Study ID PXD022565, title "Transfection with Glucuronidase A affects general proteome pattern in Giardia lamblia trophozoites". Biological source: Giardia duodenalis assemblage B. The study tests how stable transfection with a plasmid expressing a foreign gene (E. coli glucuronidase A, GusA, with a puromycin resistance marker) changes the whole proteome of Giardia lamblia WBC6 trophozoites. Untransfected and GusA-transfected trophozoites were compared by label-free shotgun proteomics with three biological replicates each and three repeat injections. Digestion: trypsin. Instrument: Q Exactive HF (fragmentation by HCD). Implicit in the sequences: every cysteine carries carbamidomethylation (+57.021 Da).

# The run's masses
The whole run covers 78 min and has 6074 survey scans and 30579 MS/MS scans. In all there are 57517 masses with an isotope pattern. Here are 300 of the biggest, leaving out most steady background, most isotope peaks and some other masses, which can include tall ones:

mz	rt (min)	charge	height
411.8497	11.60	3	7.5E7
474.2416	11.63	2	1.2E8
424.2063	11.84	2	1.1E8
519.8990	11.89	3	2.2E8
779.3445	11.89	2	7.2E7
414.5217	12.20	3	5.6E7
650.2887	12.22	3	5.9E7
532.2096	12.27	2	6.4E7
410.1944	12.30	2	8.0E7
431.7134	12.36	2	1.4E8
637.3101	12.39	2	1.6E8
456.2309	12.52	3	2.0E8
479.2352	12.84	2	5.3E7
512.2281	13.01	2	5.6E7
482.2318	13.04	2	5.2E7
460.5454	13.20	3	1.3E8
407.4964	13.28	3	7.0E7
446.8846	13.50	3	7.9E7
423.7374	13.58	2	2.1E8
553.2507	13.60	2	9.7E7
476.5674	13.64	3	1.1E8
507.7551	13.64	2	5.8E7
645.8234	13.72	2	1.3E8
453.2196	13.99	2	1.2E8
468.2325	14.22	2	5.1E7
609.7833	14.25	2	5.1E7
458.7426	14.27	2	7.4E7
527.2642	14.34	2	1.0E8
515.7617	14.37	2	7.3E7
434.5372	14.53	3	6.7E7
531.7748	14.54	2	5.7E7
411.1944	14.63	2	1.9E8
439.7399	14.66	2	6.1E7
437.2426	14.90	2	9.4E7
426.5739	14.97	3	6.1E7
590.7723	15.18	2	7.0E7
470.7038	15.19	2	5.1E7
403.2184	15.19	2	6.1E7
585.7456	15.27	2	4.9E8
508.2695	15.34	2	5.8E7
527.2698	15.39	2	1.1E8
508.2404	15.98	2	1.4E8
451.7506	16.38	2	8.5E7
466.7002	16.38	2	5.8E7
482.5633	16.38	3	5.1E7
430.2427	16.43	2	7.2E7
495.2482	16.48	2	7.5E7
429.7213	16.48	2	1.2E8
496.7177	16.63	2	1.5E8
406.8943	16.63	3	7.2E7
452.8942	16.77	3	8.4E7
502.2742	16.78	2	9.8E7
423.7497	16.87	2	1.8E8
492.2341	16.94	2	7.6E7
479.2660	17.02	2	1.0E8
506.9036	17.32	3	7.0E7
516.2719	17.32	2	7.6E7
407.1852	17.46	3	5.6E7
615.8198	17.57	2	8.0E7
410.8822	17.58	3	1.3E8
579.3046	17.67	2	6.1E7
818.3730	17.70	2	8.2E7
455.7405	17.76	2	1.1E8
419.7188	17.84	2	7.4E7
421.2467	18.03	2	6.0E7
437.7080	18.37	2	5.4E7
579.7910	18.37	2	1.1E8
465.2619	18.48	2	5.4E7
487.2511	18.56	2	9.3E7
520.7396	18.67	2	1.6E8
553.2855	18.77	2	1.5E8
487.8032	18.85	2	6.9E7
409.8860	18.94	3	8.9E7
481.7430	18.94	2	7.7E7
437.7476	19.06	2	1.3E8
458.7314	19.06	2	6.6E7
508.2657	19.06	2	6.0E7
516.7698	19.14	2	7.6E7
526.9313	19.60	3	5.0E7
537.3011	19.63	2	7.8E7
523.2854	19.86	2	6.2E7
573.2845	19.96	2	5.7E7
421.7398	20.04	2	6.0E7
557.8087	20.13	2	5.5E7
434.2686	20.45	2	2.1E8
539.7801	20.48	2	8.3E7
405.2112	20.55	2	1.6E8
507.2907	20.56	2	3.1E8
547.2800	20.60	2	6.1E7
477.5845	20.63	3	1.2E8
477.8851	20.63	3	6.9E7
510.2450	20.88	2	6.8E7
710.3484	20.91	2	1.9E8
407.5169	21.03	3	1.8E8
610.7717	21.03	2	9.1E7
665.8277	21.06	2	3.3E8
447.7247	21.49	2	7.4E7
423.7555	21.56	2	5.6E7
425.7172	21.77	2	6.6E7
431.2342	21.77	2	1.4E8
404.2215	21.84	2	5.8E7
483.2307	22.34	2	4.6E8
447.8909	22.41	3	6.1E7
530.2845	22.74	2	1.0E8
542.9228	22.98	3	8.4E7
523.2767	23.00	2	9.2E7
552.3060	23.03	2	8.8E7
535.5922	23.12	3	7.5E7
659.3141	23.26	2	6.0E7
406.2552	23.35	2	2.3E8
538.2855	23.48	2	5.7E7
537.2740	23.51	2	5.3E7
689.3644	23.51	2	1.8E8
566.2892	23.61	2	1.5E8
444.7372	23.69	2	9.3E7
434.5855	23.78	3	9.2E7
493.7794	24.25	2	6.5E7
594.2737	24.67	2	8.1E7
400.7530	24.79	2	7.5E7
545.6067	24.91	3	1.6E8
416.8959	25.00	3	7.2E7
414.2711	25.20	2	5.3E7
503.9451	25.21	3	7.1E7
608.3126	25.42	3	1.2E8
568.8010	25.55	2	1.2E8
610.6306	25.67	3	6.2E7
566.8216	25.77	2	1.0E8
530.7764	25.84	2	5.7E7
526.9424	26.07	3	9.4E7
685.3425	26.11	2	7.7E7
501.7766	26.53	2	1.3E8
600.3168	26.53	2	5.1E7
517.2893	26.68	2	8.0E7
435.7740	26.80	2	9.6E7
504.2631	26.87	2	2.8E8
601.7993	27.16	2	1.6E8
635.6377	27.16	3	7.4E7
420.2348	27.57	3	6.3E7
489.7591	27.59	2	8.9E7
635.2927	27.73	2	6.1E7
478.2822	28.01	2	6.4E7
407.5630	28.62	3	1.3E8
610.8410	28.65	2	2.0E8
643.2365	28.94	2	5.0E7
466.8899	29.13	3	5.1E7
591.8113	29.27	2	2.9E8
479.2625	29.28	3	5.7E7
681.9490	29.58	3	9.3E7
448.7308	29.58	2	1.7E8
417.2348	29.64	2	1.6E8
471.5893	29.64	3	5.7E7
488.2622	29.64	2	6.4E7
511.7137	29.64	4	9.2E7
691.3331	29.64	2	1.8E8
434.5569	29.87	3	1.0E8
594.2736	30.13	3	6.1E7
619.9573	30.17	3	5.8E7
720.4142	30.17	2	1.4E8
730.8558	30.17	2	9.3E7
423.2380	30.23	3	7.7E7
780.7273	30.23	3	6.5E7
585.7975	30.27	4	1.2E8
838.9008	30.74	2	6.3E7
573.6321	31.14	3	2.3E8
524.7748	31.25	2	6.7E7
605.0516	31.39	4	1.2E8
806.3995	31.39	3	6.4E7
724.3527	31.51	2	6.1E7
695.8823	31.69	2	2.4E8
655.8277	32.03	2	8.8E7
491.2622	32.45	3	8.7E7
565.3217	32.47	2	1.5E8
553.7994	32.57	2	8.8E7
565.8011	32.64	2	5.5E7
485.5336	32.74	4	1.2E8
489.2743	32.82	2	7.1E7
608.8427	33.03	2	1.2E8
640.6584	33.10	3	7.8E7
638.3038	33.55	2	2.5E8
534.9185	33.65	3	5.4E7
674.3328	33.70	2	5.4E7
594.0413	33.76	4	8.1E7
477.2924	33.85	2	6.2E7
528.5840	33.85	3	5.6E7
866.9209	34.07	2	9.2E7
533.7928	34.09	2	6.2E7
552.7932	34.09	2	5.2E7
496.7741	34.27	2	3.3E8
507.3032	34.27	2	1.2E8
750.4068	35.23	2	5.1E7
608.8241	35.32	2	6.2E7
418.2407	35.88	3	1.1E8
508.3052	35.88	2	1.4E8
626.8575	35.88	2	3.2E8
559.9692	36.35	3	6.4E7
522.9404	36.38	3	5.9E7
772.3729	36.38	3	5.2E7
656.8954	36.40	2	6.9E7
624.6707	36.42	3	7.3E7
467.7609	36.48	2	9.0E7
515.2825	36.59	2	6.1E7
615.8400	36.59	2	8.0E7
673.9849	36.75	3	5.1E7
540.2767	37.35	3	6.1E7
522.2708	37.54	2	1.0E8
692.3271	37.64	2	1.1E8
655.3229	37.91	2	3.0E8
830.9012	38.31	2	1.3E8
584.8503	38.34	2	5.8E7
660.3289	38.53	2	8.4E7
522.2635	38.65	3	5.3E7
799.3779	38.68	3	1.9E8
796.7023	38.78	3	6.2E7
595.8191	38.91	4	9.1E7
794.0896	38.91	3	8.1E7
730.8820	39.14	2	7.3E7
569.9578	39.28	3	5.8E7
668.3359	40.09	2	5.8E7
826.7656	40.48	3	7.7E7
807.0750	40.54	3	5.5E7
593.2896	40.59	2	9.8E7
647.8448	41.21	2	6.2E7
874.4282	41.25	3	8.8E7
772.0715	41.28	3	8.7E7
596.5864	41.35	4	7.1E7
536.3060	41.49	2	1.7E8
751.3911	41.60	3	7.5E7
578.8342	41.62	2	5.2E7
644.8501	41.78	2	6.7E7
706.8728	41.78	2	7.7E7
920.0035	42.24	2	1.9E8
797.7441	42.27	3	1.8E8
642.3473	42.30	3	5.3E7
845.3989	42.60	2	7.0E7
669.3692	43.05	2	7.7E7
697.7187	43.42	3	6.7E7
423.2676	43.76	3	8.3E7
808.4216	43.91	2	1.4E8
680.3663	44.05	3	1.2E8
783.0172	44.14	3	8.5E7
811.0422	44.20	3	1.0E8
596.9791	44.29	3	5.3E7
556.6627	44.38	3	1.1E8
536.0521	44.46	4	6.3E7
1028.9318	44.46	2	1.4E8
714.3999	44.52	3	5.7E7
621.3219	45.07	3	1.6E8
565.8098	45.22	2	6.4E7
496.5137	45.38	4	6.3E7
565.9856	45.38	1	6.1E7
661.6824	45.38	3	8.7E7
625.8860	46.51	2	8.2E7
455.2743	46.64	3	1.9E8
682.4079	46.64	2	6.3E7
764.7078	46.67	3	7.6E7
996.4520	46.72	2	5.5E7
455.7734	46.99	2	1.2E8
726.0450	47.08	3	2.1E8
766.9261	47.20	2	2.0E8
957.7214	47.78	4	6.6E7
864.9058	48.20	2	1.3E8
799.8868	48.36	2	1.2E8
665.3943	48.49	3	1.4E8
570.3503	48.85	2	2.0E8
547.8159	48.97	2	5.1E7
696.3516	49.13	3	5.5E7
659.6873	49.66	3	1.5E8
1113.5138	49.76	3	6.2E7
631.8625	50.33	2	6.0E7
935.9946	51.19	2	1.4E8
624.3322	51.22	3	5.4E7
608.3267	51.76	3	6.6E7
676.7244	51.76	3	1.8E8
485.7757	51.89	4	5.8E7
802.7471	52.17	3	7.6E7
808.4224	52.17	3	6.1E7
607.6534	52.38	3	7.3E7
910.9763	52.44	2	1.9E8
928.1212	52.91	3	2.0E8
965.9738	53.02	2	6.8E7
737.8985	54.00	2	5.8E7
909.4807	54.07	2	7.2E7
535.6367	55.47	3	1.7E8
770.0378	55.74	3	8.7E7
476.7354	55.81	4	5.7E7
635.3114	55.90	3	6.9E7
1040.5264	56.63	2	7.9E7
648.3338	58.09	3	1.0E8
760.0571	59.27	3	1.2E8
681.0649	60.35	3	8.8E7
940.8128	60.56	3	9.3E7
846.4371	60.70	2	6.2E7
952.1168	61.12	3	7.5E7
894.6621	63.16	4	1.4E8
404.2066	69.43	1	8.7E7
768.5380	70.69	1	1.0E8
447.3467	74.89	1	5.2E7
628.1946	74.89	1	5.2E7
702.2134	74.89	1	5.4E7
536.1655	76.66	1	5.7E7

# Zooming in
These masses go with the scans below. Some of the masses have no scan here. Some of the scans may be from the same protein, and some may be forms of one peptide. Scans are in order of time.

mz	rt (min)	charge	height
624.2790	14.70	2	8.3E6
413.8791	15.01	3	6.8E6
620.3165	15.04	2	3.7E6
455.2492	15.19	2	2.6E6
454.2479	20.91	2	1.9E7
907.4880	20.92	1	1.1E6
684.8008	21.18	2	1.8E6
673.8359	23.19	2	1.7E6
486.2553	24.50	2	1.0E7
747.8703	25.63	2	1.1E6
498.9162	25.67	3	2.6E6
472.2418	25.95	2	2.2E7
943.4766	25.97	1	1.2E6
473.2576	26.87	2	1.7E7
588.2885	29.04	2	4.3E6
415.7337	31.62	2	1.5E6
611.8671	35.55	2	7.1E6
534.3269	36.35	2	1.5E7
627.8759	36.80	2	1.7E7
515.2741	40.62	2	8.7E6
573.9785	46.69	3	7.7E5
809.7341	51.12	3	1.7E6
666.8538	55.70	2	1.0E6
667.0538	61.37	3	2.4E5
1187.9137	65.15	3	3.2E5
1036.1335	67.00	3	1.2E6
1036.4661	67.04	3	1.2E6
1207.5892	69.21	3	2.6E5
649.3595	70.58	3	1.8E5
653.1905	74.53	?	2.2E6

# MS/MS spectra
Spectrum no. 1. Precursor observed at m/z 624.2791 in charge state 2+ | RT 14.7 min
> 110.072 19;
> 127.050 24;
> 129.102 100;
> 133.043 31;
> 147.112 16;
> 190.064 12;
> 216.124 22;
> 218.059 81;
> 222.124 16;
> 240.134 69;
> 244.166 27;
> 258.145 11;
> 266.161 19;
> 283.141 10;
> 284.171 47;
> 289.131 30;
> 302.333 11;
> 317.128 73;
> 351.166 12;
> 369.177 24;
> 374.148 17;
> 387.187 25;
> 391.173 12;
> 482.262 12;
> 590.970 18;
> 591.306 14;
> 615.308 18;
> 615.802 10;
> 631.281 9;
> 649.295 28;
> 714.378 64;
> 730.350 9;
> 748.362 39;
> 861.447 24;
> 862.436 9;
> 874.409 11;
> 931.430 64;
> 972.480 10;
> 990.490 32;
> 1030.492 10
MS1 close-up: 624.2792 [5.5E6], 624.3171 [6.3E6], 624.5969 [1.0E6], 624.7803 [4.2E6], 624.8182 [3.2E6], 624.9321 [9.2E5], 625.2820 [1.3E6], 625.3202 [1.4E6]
Putative peptide: CGVGCPANSTPK
Certainty: firm, 99%
Other contenders: none in contention
Peak labels:
mz,ion
147.112,y1 +K
244.166,y2 +P
714.378,y7
874.409,y8 +C
931.430,y9 +G
1030.492,y10 +V
218.059,b2 +CG
317.128,b3 +V
374.148,b4 +G
129.102,y1-H2O
133.043,a1
190.064,a2
289.131,a3
283.141,PAN internal
Another precursor seems to contribute: EKEIVSYDHK (2+, m/z 624.32): b2 258.145, y2 284.171, b3 387.187, y5 649.295, y6 748.362, y7 861.447, y8 990.490

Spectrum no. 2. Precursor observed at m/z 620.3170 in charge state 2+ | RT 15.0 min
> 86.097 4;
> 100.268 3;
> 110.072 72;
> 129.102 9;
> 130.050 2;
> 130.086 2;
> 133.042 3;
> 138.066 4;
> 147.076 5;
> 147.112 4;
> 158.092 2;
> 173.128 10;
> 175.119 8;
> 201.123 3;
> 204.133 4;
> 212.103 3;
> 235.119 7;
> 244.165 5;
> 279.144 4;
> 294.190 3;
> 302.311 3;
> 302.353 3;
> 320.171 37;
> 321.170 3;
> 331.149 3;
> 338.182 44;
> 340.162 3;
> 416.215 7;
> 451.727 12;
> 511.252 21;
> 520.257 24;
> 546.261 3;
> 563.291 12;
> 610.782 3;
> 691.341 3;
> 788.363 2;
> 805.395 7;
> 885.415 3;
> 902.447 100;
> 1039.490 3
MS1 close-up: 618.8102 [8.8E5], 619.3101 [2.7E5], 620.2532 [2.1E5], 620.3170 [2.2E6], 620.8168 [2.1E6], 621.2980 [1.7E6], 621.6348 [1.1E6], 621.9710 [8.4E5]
Putative peptide: SIHPNQPQYR
Certainty: firm, 99%
Other contenders: none in contention
Peak labels:
mz,ion
175.119,y1 +R
563.291,y4 +PQY
805.395,y6 +NQ
520.257,y8++ +HP
201.123,b2 +SI
338.182,b3 +H
902.447,b8
451.727,b8++
158.092,y1-NH3
546.261,y4-NH3
788.363,y6-NH3
320.171,b3-H2O
885.415,b8-NH3
173.128,a2
212.103,PN internal
235.119,HP internal
340.162,PNQ internal
86.097,imm(L/I)
110.072,imm(H)

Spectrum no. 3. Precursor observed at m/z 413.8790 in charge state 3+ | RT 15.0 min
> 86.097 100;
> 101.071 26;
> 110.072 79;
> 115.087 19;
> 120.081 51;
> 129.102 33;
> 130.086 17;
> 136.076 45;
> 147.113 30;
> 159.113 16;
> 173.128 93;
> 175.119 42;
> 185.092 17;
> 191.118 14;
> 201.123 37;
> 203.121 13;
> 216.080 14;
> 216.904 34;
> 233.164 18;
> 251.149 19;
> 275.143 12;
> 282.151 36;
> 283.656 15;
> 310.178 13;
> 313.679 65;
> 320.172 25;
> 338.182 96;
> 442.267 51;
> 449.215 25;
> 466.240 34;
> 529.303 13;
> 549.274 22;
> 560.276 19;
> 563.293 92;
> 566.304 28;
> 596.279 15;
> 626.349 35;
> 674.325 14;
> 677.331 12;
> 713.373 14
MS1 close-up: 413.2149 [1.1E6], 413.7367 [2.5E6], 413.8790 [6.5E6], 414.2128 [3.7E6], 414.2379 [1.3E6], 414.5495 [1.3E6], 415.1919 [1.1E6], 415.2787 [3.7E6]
The same neutral mass as scan 2, in a different charge state and at about the same time. The peaks in common include scan 2's b2, b3, y1 and y4.
Putative peptide: SIHPNQPQYR
Certainty: firm, 99%
Other contenders: none in contention
Peak labels:
mz,ion
175.119,y1 +R
466.240,y3 +QY
563.293,y4 +P
282.151,y4++
201.123,b2 +SI
338.182,b3 +H
549.274,b5 +PN
275.143,b5++
677.331,b6 +Q
449.215,y3-NH3
674.325,y5-NH3
320.172,b3-H2O
173.128,a2
251.149,IH internal
86.097,imm(L/I)
101.071,imm(Q)
110.072,imm(H)
136.076,imm(Y)

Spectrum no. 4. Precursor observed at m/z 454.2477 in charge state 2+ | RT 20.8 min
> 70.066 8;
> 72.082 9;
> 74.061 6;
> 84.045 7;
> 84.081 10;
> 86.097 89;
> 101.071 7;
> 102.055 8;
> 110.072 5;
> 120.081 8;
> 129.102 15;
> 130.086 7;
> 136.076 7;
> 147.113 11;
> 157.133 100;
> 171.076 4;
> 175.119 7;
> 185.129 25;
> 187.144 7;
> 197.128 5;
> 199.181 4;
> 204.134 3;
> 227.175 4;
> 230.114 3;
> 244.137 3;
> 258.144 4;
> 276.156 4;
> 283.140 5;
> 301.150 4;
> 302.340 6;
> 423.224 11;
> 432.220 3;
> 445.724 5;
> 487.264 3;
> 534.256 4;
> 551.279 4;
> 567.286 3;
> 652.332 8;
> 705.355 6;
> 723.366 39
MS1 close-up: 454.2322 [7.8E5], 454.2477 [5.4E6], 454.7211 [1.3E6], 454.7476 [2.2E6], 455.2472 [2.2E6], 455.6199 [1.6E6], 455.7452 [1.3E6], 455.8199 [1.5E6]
Putative peptide: AIATQFEK
Certainty: firm, 99%
Other contenders: none in contention
Peak labels:
mz,ion
147.113,y1 +K
276.156,y2 +E
423.224,y3 +F
551.279,y4 +Q
652.332,y5 +T
723.366,y6 +A
185.129,b2 +AI
129.102,y1-H2O
130.086,y1-NH3
258.144,y2-H2O
534.256,y4-NH3
705.355,y6-H2O
157.133,a2
230.114,TQ internal
283.140,ATQ-H2O internal
301.150,ATQ internal
74.061,imm(T)
84.045,imm(E-H2O)
84.081,imm(K-NH3)
86.097,imm(L/I)
101.071,imm(Q)
102.055,imm(E)
120.081,imm(F)

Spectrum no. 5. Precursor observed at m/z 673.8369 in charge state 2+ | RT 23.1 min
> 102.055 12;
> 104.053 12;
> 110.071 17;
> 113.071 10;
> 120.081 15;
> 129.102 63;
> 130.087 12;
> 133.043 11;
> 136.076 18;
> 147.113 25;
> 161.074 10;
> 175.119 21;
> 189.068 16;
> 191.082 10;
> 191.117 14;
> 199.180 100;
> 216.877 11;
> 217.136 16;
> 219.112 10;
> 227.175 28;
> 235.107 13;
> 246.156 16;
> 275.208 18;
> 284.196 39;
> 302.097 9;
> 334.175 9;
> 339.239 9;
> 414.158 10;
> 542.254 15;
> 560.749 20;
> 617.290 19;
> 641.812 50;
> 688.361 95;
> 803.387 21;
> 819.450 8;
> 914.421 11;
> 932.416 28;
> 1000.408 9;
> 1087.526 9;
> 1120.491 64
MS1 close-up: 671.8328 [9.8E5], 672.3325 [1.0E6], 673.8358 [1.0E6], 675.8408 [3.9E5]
Putative peptide: LLGMEDPSNDKK
Certainty: firm, 99%
Other contenders: none in contention
Peak labels:
mz,ion
147.113,y1 +K
275.208,y2 +K
688.361,y6
803.387,y7 +D
1120.491,y10 +GME
560.749,y10++
617.290,y11++ +L
227.175,b2 +LL
284.196,b3 +G
129.102,y1-H2O
130.087,y1-NH3
914.421,y8-H2O
199.180,a2
161.074,GM-CO internal
189.068,GM internal
414.158,DPSN internal
542.254,PSNDK internal
102.055,imm(E)
104.053,imm(M)

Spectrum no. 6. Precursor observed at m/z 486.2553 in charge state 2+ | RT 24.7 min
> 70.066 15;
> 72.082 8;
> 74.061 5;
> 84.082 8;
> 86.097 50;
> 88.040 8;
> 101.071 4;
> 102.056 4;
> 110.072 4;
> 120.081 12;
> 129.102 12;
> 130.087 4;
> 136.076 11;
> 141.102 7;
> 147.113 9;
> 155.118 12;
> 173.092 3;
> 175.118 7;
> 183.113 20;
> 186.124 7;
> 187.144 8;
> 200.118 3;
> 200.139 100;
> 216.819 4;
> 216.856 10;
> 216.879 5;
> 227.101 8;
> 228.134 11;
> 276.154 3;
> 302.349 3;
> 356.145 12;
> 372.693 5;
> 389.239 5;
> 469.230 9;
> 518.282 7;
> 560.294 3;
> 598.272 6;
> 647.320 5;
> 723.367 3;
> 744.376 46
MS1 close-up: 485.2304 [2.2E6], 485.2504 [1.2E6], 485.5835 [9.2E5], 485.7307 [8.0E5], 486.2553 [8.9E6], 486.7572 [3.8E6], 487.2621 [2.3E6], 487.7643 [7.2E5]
Putative peptide: NLPEELEK
Certainty: fair, 70%
Other contenders: NLPEEIEK [speculative, 30%]
Peak labels (first sequence):
mz,ion
147.113,y1 +K
276.154,y2 +E
389.239,y3 +L
518.282,y4 +E
647.320,y5 +E
744.376,y6 +P
372.693,y6++
228.134,b2 +NL
129.102,y1-H2O
130.087,y1-NH3
200.139,a2
227.101,PE internal
356.145,PEE internal
469.230,LPEE internal
598.272,PEELE internal
70.066,imm(P)
84.082,imm(K-NH3)
86.097,imm(L/I)
102.056,imm(E)

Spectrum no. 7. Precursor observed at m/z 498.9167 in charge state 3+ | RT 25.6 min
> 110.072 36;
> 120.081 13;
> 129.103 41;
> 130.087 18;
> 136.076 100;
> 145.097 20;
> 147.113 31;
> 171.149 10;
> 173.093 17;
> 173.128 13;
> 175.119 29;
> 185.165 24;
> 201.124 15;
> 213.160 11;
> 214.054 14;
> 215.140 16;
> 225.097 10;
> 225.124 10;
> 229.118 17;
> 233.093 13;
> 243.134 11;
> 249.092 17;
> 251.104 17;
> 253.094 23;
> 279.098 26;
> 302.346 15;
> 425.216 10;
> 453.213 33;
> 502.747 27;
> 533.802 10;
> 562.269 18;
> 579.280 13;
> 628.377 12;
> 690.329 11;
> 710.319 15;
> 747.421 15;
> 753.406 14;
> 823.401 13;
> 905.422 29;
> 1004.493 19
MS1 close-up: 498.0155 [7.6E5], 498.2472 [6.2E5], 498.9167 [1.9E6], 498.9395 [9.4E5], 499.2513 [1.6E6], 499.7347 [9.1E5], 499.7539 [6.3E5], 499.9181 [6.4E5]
Putative peptide: YDLVVSQQHYSR
Certainty: firm, 99%
Other contenders: none in contention
Peak labels:
mz,ion
175.119,y1 +R
425.216,y3 +YS
562.269,y4 +H
690.329,y5 +Q
905.422,y7 +SQ
453.213,y7++
1004.493,y8 +V
502.747,y8++
279.098,b2 +YD
251.104,a2
185.165,LV-CO internal
201.124,DL-CO internal
213.160,LV internal
229.118,DL internal
110.072,imm(H)
136.076,imm(Y)

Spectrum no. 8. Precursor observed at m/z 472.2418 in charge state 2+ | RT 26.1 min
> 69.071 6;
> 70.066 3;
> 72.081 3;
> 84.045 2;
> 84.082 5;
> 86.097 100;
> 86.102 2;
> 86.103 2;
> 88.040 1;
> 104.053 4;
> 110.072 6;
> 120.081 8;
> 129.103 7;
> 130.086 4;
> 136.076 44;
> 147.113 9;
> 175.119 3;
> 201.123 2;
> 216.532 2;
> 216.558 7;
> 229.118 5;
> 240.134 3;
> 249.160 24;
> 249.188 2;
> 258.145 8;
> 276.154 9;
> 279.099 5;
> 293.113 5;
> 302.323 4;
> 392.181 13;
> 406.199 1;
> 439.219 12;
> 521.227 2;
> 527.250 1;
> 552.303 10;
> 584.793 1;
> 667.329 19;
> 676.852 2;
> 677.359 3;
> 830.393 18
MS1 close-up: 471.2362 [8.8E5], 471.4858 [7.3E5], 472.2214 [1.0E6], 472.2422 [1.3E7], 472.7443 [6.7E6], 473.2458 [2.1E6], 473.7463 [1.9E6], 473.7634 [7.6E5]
Putative peptide: IYDLYEK
Certainty: firm, 99%
Other contenders: none in contention
Peak labels:
mz,ion
147.113,y1 +K
276.154,y2 +E
439.219,y3 +Y
552.303,y4 +L
667.329,y5 +D
830.393,y6 +Y
392.181,b3 +IYD
129.103,y1-H2O
130.086,y1-NH3
258.145,y2-H2O
249.160,a2
201.123,DL-CO internal
229.118,DL internal
279.099,YD internal
293.113,YE internal
406.199,LYE internal
521.227,DLYE internal
84.045,imm(E-H2O)
84.082,imm(K-NH3)
86.097,imm(L/I)
88.040,imm(D)
136.076,imm(Y)

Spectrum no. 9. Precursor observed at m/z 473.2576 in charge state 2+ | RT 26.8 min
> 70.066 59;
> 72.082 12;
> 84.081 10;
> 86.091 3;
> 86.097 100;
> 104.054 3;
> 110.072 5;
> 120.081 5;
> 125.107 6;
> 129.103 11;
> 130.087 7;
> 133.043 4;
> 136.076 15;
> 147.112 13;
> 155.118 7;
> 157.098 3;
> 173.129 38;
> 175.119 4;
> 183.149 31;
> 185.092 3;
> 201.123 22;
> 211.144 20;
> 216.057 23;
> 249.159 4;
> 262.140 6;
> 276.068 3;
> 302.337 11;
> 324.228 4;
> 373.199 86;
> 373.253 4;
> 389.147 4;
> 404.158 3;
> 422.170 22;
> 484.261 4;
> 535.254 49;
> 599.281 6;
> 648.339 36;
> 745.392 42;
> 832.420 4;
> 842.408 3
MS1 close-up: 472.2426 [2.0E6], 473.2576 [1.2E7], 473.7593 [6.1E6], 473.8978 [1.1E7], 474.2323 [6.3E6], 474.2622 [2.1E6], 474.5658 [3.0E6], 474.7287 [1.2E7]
Putative peptide: LSPLLCDK
Certainty: firm, 99%
Other contenders: none in contention
Peak labels:
mz,ion
147.112,y1 +K
262.140,y2 +D
422.170,y3 +C
535.254,y4 +L
648.339,y5 +L
745.392,y6 +P
373.199,y6++
832.420,y7 +S
201.123,b2 +LS
129.103,y1-H2O
130.087,y1-NH3
404.158,y3-H2O
173.129,a2
157.098,SP-CO internal
183.149,PL-CO internal
185.092,SP internal
211.144,PL internal
324.228,PLL internal
389.147,LCD internal
484.261,PLLC internal
70.066,imm(P)
84.081,imm(K-NH3)
86.097,imm(L/I)
133.043,imm(C(cam))

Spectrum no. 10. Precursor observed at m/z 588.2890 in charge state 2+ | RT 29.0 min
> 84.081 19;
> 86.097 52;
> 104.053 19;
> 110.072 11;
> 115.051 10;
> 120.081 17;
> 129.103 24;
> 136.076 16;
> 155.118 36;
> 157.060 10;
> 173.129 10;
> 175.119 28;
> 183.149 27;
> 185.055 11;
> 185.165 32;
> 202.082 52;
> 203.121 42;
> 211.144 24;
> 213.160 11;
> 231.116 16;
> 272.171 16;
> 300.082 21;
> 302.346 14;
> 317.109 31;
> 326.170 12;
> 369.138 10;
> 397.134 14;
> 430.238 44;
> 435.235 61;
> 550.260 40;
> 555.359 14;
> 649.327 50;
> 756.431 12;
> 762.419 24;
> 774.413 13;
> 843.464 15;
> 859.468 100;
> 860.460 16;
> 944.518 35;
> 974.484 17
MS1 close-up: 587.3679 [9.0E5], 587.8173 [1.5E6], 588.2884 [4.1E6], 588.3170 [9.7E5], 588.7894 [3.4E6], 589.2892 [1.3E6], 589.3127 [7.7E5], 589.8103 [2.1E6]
Putative peptide: SNDPLVDYPR
Certainty: firm, 99%
Other contenders: none in contention
Peak labels:
mz,ion
175.119,y1 +R
272.171,y2 +P
435.235,y3 +Y
550.260,y4 +D
649.327,y5 +V
762.419,y6 +L
859.468,y7 +P
430.238,y7++
974.484,y8 +D
202.082,b2 +SN
317.109,b3 +D
185.055,b2-NH3
300.082,b3-NH3
397.134,b4-NH3
183.149,PL-CO internal
185.165,LV-CO internal
211.144,PL internal
213.160,LV internal
326.170,DPL internal
86.097,imm(L/I)
136.076,imm(Y)

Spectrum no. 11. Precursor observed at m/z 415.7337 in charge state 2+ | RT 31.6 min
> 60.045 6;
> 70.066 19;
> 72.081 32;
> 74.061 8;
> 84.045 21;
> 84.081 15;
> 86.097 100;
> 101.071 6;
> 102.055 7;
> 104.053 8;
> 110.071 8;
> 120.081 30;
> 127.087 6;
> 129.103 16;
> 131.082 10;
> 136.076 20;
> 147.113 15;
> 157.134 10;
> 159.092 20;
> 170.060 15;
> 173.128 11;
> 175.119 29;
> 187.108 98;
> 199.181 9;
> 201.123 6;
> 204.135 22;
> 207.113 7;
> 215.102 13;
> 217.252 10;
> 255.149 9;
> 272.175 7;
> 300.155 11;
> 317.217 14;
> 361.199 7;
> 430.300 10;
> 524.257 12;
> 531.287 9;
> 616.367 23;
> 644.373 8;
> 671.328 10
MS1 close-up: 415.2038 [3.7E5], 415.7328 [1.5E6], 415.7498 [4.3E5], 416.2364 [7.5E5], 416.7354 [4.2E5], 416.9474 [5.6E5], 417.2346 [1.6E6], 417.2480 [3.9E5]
Putative peptide: DVADILGK
Certainty: firm, 99%
Other contenders: none in contention
Peak labels:
mz,ion
147.113,y1 +K
204.135,y2 +G
317.217,y3 +L
430.300,y4 +I
616.367,y6 +AD
215.102,b2 +DV
129.103,y1-H2O
187.108,a2
300.155,ADI internal
72.081,imm(V)
84.081,imm(K-NH3)
86.097,imm(L/I)

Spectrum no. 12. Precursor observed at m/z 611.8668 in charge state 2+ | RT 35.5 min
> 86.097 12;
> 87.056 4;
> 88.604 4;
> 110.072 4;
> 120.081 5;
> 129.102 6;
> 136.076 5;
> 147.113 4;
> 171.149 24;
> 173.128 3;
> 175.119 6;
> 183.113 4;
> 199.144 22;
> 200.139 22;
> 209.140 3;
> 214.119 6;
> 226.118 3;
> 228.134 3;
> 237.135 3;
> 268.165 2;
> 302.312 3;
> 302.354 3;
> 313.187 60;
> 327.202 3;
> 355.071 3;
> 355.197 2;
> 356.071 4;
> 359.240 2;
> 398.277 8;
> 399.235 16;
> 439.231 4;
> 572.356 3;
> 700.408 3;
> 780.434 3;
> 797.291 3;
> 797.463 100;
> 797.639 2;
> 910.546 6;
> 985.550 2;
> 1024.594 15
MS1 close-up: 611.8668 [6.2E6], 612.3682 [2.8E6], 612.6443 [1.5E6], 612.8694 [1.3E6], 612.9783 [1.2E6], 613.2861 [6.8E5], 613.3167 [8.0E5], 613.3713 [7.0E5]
Putative peptide: VVNIPQNVLAR
Certainty: firm, 99%
Other contenders: none in contention
Peak labels:
mz,ion
175.119,y1 +R
359.240,y3 +LA
572.356,y5 +NV
700.408,y6 +Q
797.463,y7 +P
399.235,y7++
910.546,y8 +I
1024.594,y9 +N
199.144,b2 +VV
313.187,b3 +N
780.434,y7-NH3
171.149,a2
200.139,NI-CO internal
214.119,VN internal
226.118,PQ internal
228.134,NI internal
327.202,VNI internal
439.231,PQNV internal
86.097,imm(L/I)
87.056,imm(N)

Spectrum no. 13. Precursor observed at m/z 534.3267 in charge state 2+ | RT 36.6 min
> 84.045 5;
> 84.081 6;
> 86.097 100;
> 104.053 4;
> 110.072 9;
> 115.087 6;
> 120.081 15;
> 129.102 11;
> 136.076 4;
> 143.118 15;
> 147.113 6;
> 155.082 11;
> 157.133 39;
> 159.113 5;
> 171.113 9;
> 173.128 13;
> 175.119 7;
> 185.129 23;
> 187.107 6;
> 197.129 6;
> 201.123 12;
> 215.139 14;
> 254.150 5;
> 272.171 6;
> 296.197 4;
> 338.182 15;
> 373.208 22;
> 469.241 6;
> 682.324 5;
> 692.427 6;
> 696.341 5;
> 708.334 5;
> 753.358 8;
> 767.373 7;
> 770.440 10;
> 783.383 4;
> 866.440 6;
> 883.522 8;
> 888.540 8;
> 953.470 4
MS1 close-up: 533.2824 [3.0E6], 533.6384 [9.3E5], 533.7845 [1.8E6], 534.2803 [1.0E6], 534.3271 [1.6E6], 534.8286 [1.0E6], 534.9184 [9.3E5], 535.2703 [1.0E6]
Putative peptide: AILGGVALPEK
Certainty: good, 90%
Other contenders: none in contention
Peak labels:
mz,ion
147.113,y1 +K
373.208,y3 +PE
770.440,y8
883.522,y9 +L
185.129,b2 +AI
129.102,y1-H2O
157.133,a2
143.118,LG-CO internal
171.113,LG internal
84.045,imm(E-H2O)
84.081,imm(K-NH3)
86.097,imm(L/I)

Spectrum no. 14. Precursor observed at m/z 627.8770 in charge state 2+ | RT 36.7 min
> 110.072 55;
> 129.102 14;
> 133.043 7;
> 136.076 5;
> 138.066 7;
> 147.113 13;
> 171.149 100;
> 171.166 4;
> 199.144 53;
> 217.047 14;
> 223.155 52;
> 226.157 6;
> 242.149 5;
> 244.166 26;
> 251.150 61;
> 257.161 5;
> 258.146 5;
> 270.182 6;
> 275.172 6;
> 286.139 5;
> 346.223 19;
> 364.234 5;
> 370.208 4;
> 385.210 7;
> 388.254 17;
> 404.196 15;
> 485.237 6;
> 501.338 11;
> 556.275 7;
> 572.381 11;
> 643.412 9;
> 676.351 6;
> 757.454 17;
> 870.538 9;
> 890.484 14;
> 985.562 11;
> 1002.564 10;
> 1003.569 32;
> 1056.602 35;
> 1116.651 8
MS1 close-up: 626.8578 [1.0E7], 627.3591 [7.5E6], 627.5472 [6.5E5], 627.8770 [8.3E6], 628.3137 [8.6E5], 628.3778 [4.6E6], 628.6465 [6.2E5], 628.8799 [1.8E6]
Putative peptide: VVADLNAAILQK
Certainty: firm, 99%
Other contenders: none in contention
Peak labels:
mz,ion
147.113,y1 +K
275.172,y2 +Q
388.254,y3 +L
501.338,y4 +I
572.381,y5 +A
643.412,y6 +A
757.454,y7 +N
870.538,y8 +L
985.562,y9 +D
1056.602,y10 +A
199.144,b2 +VV
270.182,b3 +A
385.210,b4 +D
129.102,y1-H2O
257.161,y2-H2O
258.146,y2-NH3
171.149,a2
242.149,LQ internal
286.139,VAD internal
370.208,LNAA internal

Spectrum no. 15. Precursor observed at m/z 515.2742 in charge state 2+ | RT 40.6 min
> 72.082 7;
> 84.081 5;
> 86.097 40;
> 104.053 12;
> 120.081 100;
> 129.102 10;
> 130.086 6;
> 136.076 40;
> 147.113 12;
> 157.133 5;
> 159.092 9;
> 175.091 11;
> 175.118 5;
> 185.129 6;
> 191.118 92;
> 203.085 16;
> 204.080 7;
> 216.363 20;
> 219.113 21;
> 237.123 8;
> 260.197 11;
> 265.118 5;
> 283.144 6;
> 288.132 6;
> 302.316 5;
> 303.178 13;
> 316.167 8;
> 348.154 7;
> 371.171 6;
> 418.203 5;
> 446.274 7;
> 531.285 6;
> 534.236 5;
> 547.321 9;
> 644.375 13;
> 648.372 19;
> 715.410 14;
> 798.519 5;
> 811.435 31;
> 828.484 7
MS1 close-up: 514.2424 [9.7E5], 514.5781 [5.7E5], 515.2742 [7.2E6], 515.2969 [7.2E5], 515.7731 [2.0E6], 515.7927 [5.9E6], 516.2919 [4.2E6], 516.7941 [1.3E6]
Putative peptide: AFYTTWIK
Certainty: firm, 99%
Other contenders: none in contention
Peak labels:
mz,ion
147.113,y1 +K
260.197,y2 +I
446.274,y3 +W
547.321,y4 +T
648.372,y5 +T
811.435,y6 +Y
219.113,b2 +AF
129.102,y1-H2O
130.086,y1-NH3
191.118,a2
237.123,YT-CO internal
265.118,YT internal
288.132,TW internal
84.081,imm(K-NH3)
86.097,imm(L/I)
120.081,imm(F)
136.076,imm(Y)
159.092,imm(W)
Another precursor seems to contribute: MALALLDGAR (2+, m/z 515.79): y1 175.118, b2 203.085, y3 303.178, b3 316.167, y4 418.203, y5 531.285, y6 644.375, y7 715.410

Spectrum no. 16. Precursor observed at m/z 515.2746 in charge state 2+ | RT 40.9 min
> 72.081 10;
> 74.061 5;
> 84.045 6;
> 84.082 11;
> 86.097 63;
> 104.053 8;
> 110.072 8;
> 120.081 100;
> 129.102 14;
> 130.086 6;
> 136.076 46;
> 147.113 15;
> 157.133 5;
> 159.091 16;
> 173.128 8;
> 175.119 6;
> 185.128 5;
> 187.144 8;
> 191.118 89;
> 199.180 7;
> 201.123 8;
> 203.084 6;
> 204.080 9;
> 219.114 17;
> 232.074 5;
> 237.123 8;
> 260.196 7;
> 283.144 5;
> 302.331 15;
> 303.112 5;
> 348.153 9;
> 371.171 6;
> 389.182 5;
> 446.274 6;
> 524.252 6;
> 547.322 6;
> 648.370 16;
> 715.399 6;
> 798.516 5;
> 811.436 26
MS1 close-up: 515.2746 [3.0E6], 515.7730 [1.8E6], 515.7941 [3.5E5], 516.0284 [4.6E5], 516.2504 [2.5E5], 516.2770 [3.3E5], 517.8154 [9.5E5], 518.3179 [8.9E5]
Same precursor as scan 15 and at about the same time. Recurring here: that scan's b2, y1, y2, y3, y4, y5 and y6.
Putative peptide: AFYTTWIK
Certainty: firm, 99%
Other contenders: none in contention
Peak labels:
mz,ion
147.113,y1 +K
260.196,y2 +I
446.274,y3 +W
547.322,y4 +T
648.370,y5 +T
811.436,y6 +Y
219.114,b2 +AF
129.102,y1-H2O
130.086,y1-NH3
191.118,a2
371.171,TTW-H2O internal
389.182,TTW internal
74.061,imm(T)
84.082,imm(K-NH3)
86.097,imm(L/I)
120.081,imm(F)
136.076,imm(Y)
159.091,imm(W)

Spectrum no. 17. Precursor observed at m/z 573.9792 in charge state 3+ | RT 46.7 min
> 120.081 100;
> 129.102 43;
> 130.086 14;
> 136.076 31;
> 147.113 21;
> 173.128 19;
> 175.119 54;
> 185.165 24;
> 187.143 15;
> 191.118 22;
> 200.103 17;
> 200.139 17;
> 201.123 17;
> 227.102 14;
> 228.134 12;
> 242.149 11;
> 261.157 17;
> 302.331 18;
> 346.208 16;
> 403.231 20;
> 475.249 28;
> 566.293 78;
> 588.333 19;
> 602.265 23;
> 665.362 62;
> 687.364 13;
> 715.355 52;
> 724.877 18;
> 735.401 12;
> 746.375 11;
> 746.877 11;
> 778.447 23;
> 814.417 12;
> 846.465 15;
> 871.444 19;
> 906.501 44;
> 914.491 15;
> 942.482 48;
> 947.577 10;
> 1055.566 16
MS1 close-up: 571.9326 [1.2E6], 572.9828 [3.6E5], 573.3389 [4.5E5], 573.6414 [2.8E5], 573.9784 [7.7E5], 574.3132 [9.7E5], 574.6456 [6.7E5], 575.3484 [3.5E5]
Putative peptide: MRNEALVGALVYLDR
Certainty: firm, 99%
Other contenders: none in contention
Peak labels:
mz,ion
175.119,y1 +R
403.231,y3 +LD
566.293,y4 +Y
665.362,y5 +V
778.447,y6 +L
906.501,y8 +GA
602.265,b5
715.355,b6 +L
814.417,b7 +V
871.444,b8 +G
942.482,b9 +A
1055.566,b10 +L
687.364,a6
914.491,a9
228.134,VGA internal
242.149,GAL internal
136.076,imm(Y)

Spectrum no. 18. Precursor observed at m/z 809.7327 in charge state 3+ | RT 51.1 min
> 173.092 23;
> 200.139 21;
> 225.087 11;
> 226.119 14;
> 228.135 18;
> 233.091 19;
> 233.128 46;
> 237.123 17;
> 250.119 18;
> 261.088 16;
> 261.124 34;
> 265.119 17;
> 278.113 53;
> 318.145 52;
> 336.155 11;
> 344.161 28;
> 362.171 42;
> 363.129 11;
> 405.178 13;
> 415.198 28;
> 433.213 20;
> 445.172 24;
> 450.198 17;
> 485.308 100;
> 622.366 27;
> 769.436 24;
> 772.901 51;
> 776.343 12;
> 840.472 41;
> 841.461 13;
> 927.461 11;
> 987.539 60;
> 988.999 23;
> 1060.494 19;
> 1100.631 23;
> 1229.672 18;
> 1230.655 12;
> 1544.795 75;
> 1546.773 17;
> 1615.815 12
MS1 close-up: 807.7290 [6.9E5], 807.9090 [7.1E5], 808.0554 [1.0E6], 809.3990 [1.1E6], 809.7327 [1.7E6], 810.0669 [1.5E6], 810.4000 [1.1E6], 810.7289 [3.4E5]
Putative peptide: not identified

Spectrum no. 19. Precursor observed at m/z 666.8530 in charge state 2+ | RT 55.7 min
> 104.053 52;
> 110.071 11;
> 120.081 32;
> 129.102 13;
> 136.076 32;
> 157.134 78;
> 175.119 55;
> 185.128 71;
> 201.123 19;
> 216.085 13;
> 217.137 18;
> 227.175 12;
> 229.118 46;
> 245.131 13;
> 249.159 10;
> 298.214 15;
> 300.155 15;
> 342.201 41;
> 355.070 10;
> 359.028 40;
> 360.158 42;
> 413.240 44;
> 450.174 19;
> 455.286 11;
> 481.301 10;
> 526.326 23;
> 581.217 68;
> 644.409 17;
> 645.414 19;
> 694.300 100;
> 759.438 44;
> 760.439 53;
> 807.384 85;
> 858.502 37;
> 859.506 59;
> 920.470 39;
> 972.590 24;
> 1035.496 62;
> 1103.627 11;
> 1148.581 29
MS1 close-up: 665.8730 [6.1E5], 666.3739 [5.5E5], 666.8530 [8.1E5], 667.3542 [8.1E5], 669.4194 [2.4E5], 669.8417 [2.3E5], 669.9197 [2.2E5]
Putative peptide: ALLDLLIMCDR
Certainty: fair, 70%
Other contenders: ALLDLIIMCDR [speculative, 30%]
Peak labels (first sequence):
mz,ion
175.119,y1 +R
450.174,y3 +CD
581.217,y4 +M
694.300,y5 +I
807.384,y6 +L
920.470,y7 +L
1035.496,y8 +D
1148.581,y9 +L
185.128,b2 +AL
298.214,b3 +L
413.240,b4 +D
526.326,b5 +L
157.134,a2
217.137,IM-CO internal
227.175,LL internal
245.131,IM internal
342.201,LLD internal
455.286,LLDL internal
104.053,imm(M)
Another precursor seems to contribute: LDMLVDTLAALR (2+, m/z 665.87): b2 229.118, b3 360.158, y6 644.409, y7 759.438, y8 858.502

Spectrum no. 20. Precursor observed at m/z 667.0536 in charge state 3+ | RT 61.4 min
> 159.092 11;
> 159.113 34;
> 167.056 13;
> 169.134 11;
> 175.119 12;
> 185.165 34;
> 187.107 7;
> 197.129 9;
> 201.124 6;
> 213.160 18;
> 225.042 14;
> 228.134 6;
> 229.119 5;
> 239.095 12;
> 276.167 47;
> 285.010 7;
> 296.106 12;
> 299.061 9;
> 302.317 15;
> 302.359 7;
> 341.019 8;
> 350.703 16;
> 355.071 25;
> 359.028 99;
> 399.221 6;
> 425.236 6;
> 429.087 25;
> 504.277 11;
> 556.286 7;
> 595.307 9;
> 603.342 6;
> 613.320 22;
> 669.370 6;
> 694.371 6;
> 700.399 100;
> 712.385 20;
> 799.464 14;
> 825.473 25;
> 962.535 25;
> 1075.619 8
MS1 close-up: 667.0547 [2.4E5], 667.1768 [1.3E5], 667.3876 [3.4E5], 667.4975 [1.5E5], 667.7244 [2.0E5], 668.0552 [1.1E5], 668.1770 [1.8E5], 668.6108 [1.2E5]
Putative peptide: IVPTSLVDVIYVPVIDTR
Certainty: firm, 99%
Other contenders: none in contention
Peak labels:
mz,ion
175.119,y1 +R
276.167,y2 +T
504.277,y4 +ID
603.342,y5 +V
700.399,y6 +P
350.703,y6++
799.464,y7 +V
962.535,y8 +Y
1075.619,y9 +I
213.160,b2 +IV
825.473,b8
185.165,a2
169.134,VP-CO internal
197.129,VP internal
201.124,SL internal
229.119,ID internal
399.221,PTSL internal
613.320,PTSLVD internal

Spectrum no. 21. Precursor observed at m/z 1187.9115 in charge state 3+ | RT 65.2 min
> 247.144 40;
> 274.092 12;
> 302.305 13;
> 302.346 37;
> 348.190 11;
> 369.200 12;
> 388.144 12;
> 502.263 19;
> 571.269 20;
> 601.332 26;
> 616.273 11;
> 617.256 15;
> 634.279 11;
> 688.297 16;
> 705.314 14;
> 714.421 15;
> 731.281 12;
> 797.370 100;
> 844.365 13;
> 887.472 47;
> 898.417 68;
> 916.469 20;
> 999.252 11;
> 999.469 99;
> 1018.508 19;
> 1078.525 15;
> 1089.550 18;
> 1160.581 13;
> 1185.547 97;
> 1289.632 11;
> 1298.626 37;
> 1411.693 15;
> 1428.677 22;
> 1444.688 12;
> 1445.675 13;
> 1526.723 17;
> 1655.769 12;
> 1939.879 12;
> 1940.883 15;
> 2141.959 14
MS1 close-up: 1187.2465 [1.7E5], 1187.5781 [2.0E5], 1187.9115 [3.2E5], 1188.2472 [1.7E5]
Putative peptide: VFTNGDAPLYQVISDGNLEDLLWTTPDM[Oxidation]AGHR
Certainty: tentative, 40%
Other contenders: VFTNGDAPLYQVISDGNLEDLLW[Oxidation]TTPDMAGHR [speculative, 15%]
Peak labels (first sequence):
mz,ion
369.200,y3 +GHR
247.144,b2 +VF
348.190,b3 +T
634.279,b6 +NGD
705.314,b7 +A
1078.525,b10 +PLY
616.273,b6-H2O
617.256,b6-NH3
688.297,b7-NH3
898.417,b9-NH3
388.144,TNGD internal
502.263,PLYQ internal
601.332,PLYQV internal
714.421,PLYQVI internal

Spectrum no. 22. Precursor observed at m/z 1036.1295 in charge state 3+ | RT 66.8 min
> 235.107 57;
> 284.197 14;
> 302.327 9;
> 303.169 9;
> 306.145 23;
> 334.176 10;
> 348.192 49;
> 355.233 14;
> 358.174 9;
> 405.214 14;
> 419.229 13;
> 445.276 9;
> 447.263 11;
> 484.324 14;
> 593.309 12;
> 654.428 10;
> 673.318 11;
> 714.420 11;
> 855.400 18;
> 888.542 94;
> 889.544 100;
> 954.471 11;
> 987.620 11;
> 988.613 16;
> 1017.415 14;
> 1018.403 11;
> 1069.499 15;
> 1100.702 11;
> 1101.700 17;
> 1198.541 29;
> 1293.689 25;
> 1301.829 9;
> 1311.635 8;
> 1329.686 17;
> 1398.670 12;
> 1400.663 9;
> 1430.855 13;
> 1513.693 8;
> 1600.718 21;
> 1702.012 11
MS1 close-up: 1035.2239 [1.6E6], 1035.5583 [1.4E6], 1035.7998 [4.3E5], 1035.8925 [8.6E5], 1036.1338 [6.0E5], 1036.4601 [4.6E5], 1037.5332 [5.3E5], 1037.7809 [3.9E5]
Putative peptide: QCKEEAASMPPYISDSIEDVFDMLSSR at M+1
Certainty: good, 90%
Other contenders: none in contention
Peak labels:
mz,ion
593.309,y5
855.400,y7 +FD
954.471,y8 +V
1069.499,y9 +D
1198.541,y10 +E
1311.635,y11 +I
1398.670,y12 +S
1513.693,y13 +D
1600.718,y14 +S
1017.415,b9-H2O
1018.403,b9-NH3
358.174,PPY internal
673.318,PPYISD internal

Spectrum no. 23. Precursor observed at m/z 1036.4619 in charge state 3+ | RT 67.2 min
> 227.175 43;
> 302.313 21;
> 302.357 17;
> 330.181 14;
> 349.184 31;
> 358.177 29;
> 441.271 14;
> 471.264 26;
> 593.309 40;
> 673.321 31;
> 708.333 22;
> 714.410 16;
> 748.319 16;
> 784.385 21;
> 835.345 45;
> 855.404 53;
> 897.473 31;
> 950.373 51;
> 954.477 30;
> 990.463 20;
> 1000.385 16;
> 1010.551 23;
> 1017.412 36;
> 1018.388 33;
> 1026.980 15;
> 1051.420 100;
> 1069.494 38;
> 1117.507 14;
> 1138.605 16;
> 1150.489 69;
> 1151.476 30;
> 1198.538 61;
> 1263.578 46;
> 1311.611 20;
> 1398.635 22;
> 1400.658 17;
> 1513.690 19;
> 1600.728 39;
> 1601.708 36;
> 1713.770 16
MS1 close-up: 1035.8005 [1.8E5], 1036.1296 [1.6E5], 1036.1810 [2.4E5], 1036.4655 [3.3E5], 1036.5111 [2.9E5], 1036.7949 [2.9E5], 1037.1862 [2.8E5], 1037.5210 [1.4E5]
Putative peptide: QCKEEAASMPPYISDSIEDVFDMLSSR at M+2
Certainty: good, 85%
Other contenders: Q[Deamidated]CKEEAASMPPYISDSIEDVFDMLSSR at M+1 [speculative, 5%]
Peak labels (first sequence):
mz,ion
349.184,y3 +SSR
593.309,y5 +ML
708.333,y6 +D
855.404,y7 +F
954.477,y8 +V
1069.494,y9 +D
1198.538,y10 +E
1311.611,y11 +I
1398.635,y12 +S
1513.690,y13 +D
1600.728,y14 +S
1713.770,y15 +I
1026.980,y18-H2O++
1400.658,y25-NH3++
1017.412,b9-H2O
1018.388,b9-NH3
358.177,PPY internal
673.321,PPYISD internal

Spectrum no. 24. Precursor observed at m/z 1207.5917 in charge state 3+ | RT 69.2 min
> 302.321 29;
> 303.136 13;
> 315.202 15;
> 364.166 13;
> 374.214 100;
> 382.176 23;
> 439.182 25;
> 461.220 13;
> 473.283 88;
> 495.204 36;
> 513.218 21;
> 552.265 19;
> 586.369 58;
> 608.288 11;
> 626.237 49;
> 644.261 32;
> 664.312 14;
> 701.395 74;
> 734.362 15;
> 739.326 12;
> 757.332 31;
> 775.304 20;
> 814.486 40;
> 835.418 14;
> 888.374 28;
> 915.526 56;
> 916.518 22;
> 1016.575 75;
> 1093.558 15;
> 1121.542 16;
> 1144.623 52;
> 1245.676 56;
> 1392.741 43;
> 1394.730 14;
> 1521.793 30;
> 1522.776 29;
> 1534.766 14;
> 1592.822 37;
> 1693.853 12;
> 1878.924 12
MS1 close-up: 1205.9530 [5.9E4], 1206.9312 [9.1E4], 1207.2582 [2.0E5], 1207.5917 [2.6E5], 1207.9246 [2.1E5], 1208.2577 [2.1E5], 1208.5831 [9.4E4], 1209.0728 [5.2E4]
Putative peptide: MISFFMMPDPELSLTANTAEFTQTTLDIVQAR at M+2
Certainty: firm, 98%
Other contenders: none in contention
Peak labels:
mz,ion
374.214,y3 +QAR
473.283,y4 +V
586.369,y5 +I
701.395,y6 +D
814.486,y7 +L
915.526,y8 +T
1016.575,y9 +T
1144.623,y10 +Q
1245.676,y11 +T
1392.741,y12 +F
1521.793,y13 +E
1592.822,y14 +A
1693.853,y15 +T
1878.924,y17 +AN
757.332,b6
888.374,b7 +M
461.220,b4-H2O
608.288,b5-H2O
739.326,b6-H2O
364.166,SFF-H2O internal
382.176,SFF internal
439.182,PDPE internal
513.218,SFFM internal
552.265,PDPEL internal

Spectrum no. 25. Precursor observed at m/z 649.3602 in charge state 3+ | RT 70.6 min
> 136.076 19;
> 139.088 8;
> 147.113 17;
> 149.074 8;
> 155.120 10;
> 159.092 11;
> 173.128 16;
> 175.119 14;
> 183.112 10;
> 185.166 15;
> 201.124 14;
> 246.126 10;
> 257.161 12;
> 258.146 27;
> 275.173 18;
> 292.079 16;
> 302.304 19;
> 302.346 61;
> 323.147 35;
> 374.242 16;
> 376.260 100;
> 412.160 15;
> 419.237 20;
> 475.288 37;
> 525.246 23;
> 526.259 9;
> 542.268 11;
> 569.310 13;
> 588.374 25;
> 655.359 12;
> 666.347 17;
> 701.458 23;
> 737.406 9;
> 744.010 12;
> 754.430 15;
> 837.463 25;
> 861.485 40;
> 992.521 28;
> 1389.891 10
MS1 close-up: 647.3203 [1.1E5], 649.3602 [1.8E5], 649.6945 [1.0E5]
Putative peptide: QNWLLVTVMCLITVQK
Certainty: firm, 99%
Other contenders: none in contention
Peak labels:
mz,ion
147.113,y1 +K
275.173,y2 +Q
374.242,y3 +V
475.288,y4 +T
588.374,y5 +I
701.458,y6 +L
861.485,y7 +C
992.521,y8 +M
542.268,b4
655.359,b5 +L
754.430,b6 +V
257.161,y2-H2O
258.146,y2-NH3
412.160,b3-NH3
525.246,b4-NH3
737.406,b6-NH3
837.463,b7-H2O
173.128,VT-CO internal
183.112,VT-H2O internal
201.124,VT internal
292.079,MC internal
159.092,imm(W)

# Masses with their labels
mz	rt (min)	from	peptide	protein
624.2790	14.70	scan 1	CGVGCPANSTPK	-
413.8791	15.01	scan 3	SIHPNQPQYR	Putative Cyclin 2 related protein (A0A132NN56)
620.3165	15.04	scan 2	SIHPNQPQYR	Putative Cyclin 2 related protein (A0A132NN56)
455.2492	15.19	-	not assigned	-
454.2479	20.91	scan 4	AIATQFEK	Alpha-3 giardin (A0A132NW94)
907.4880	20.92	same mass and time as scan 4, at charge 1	AIATQFEK	Alpha-3 giardin (A0A132NW94)
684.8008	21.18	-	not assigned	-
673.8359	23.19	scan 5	LLGMEDPSNDKK	Putative Cyclin 2 related protein (A0A132NN56)
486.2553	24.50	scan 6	NLPEELEK (I or L uncertain)	Alpha-3 giardin (A0A132NW94)
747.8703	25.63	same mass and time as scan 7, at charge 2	YDLVVSQQHYSR	Putative Cyclin 2 related protein (A0A132NN56)
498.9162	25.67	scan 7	YDLVVSQQHYSR	Putative Cyclin 2 related protein (A0A132NN56)
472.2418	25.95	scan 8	IYDLYEK	-
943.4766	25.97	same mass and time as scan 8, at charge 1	IYDLYEK	-
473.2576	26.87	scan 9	LSPLLCDK	Alpha-3 giardin (A0A132NW94)
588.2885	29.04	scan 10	SNDPLVDYPR	-
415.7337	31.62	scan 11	DVADILGK	Putative Cyclin 2 related protein (A0A132NN56)
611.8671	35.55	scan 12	VVNIPQNVLAR	Putative Cyclin 2 related protein (A0A132NN56)
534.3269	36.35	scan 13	AILGGVALPEK	Putative Cyclin 2 related protein (A0A132NN56)
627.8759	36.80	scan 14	VVADLNAAILQK	Alpha-3 giardin (A0A132NW94)
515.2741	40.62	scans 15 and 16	AFYTTWIK	Alpha-3 giardin (A0A132NW94)
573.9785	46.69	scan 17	MRNEALVGALVYLDR	Putative Cyclin 2 related protein (A0A132NN56)
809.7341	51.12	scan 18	not assigned	-
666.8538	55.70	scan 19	ALLDLLIMCDR (I or L uncertain)	Alpha-3 giardin (A0A132NW94)
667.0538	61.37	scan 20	IVPTSLVDVIYVPVIDTR	-
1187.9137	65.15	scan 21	VFTNGDAPLYQVISDGNLEDLLWTTPDM[Oxidation]AGHR (only a guess)	-
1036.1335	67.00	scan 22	QCKEEAASMPPYISDSIEDVFDMLSSR at M+1	-
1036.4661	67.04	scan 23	QCKEEAASMPPYISDSIEDVFDMLSSR at M+2	-
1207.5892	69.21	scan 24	MISFFMMPDPELSLTANTAEFTQTTLDIVQAR at M+2	Putative Cyclin 2 related protein (A0A132NN56)
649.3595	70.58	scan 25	QNWLLVTVMCLITVQK	Putative Cyclin 2 related protein (A0A132NN56)
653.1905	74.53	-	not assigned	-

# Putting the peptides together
- Scans 2, 3, 5, 7, 11, 12, 13, 17, 24 and 25: 9 peptides of Putative Cyclin 2 related protein (QR46_4516, A0A132NN56). These scans cover residues 53-62, 66-97, 111-125, 137-152, 167-177, 188-199, 235-242, 286-297 and 302-312 of its 314 residues.
- Scans 4, 6, 9, 14, 15, 16 and 19: 6 peptides of Alpha-3 giardin (QR46_1628, A0A132NW94). These scans cover residues 36-47, 123-133, 150-157, 167-174, 216-223 and 281-288 of its 324 residues.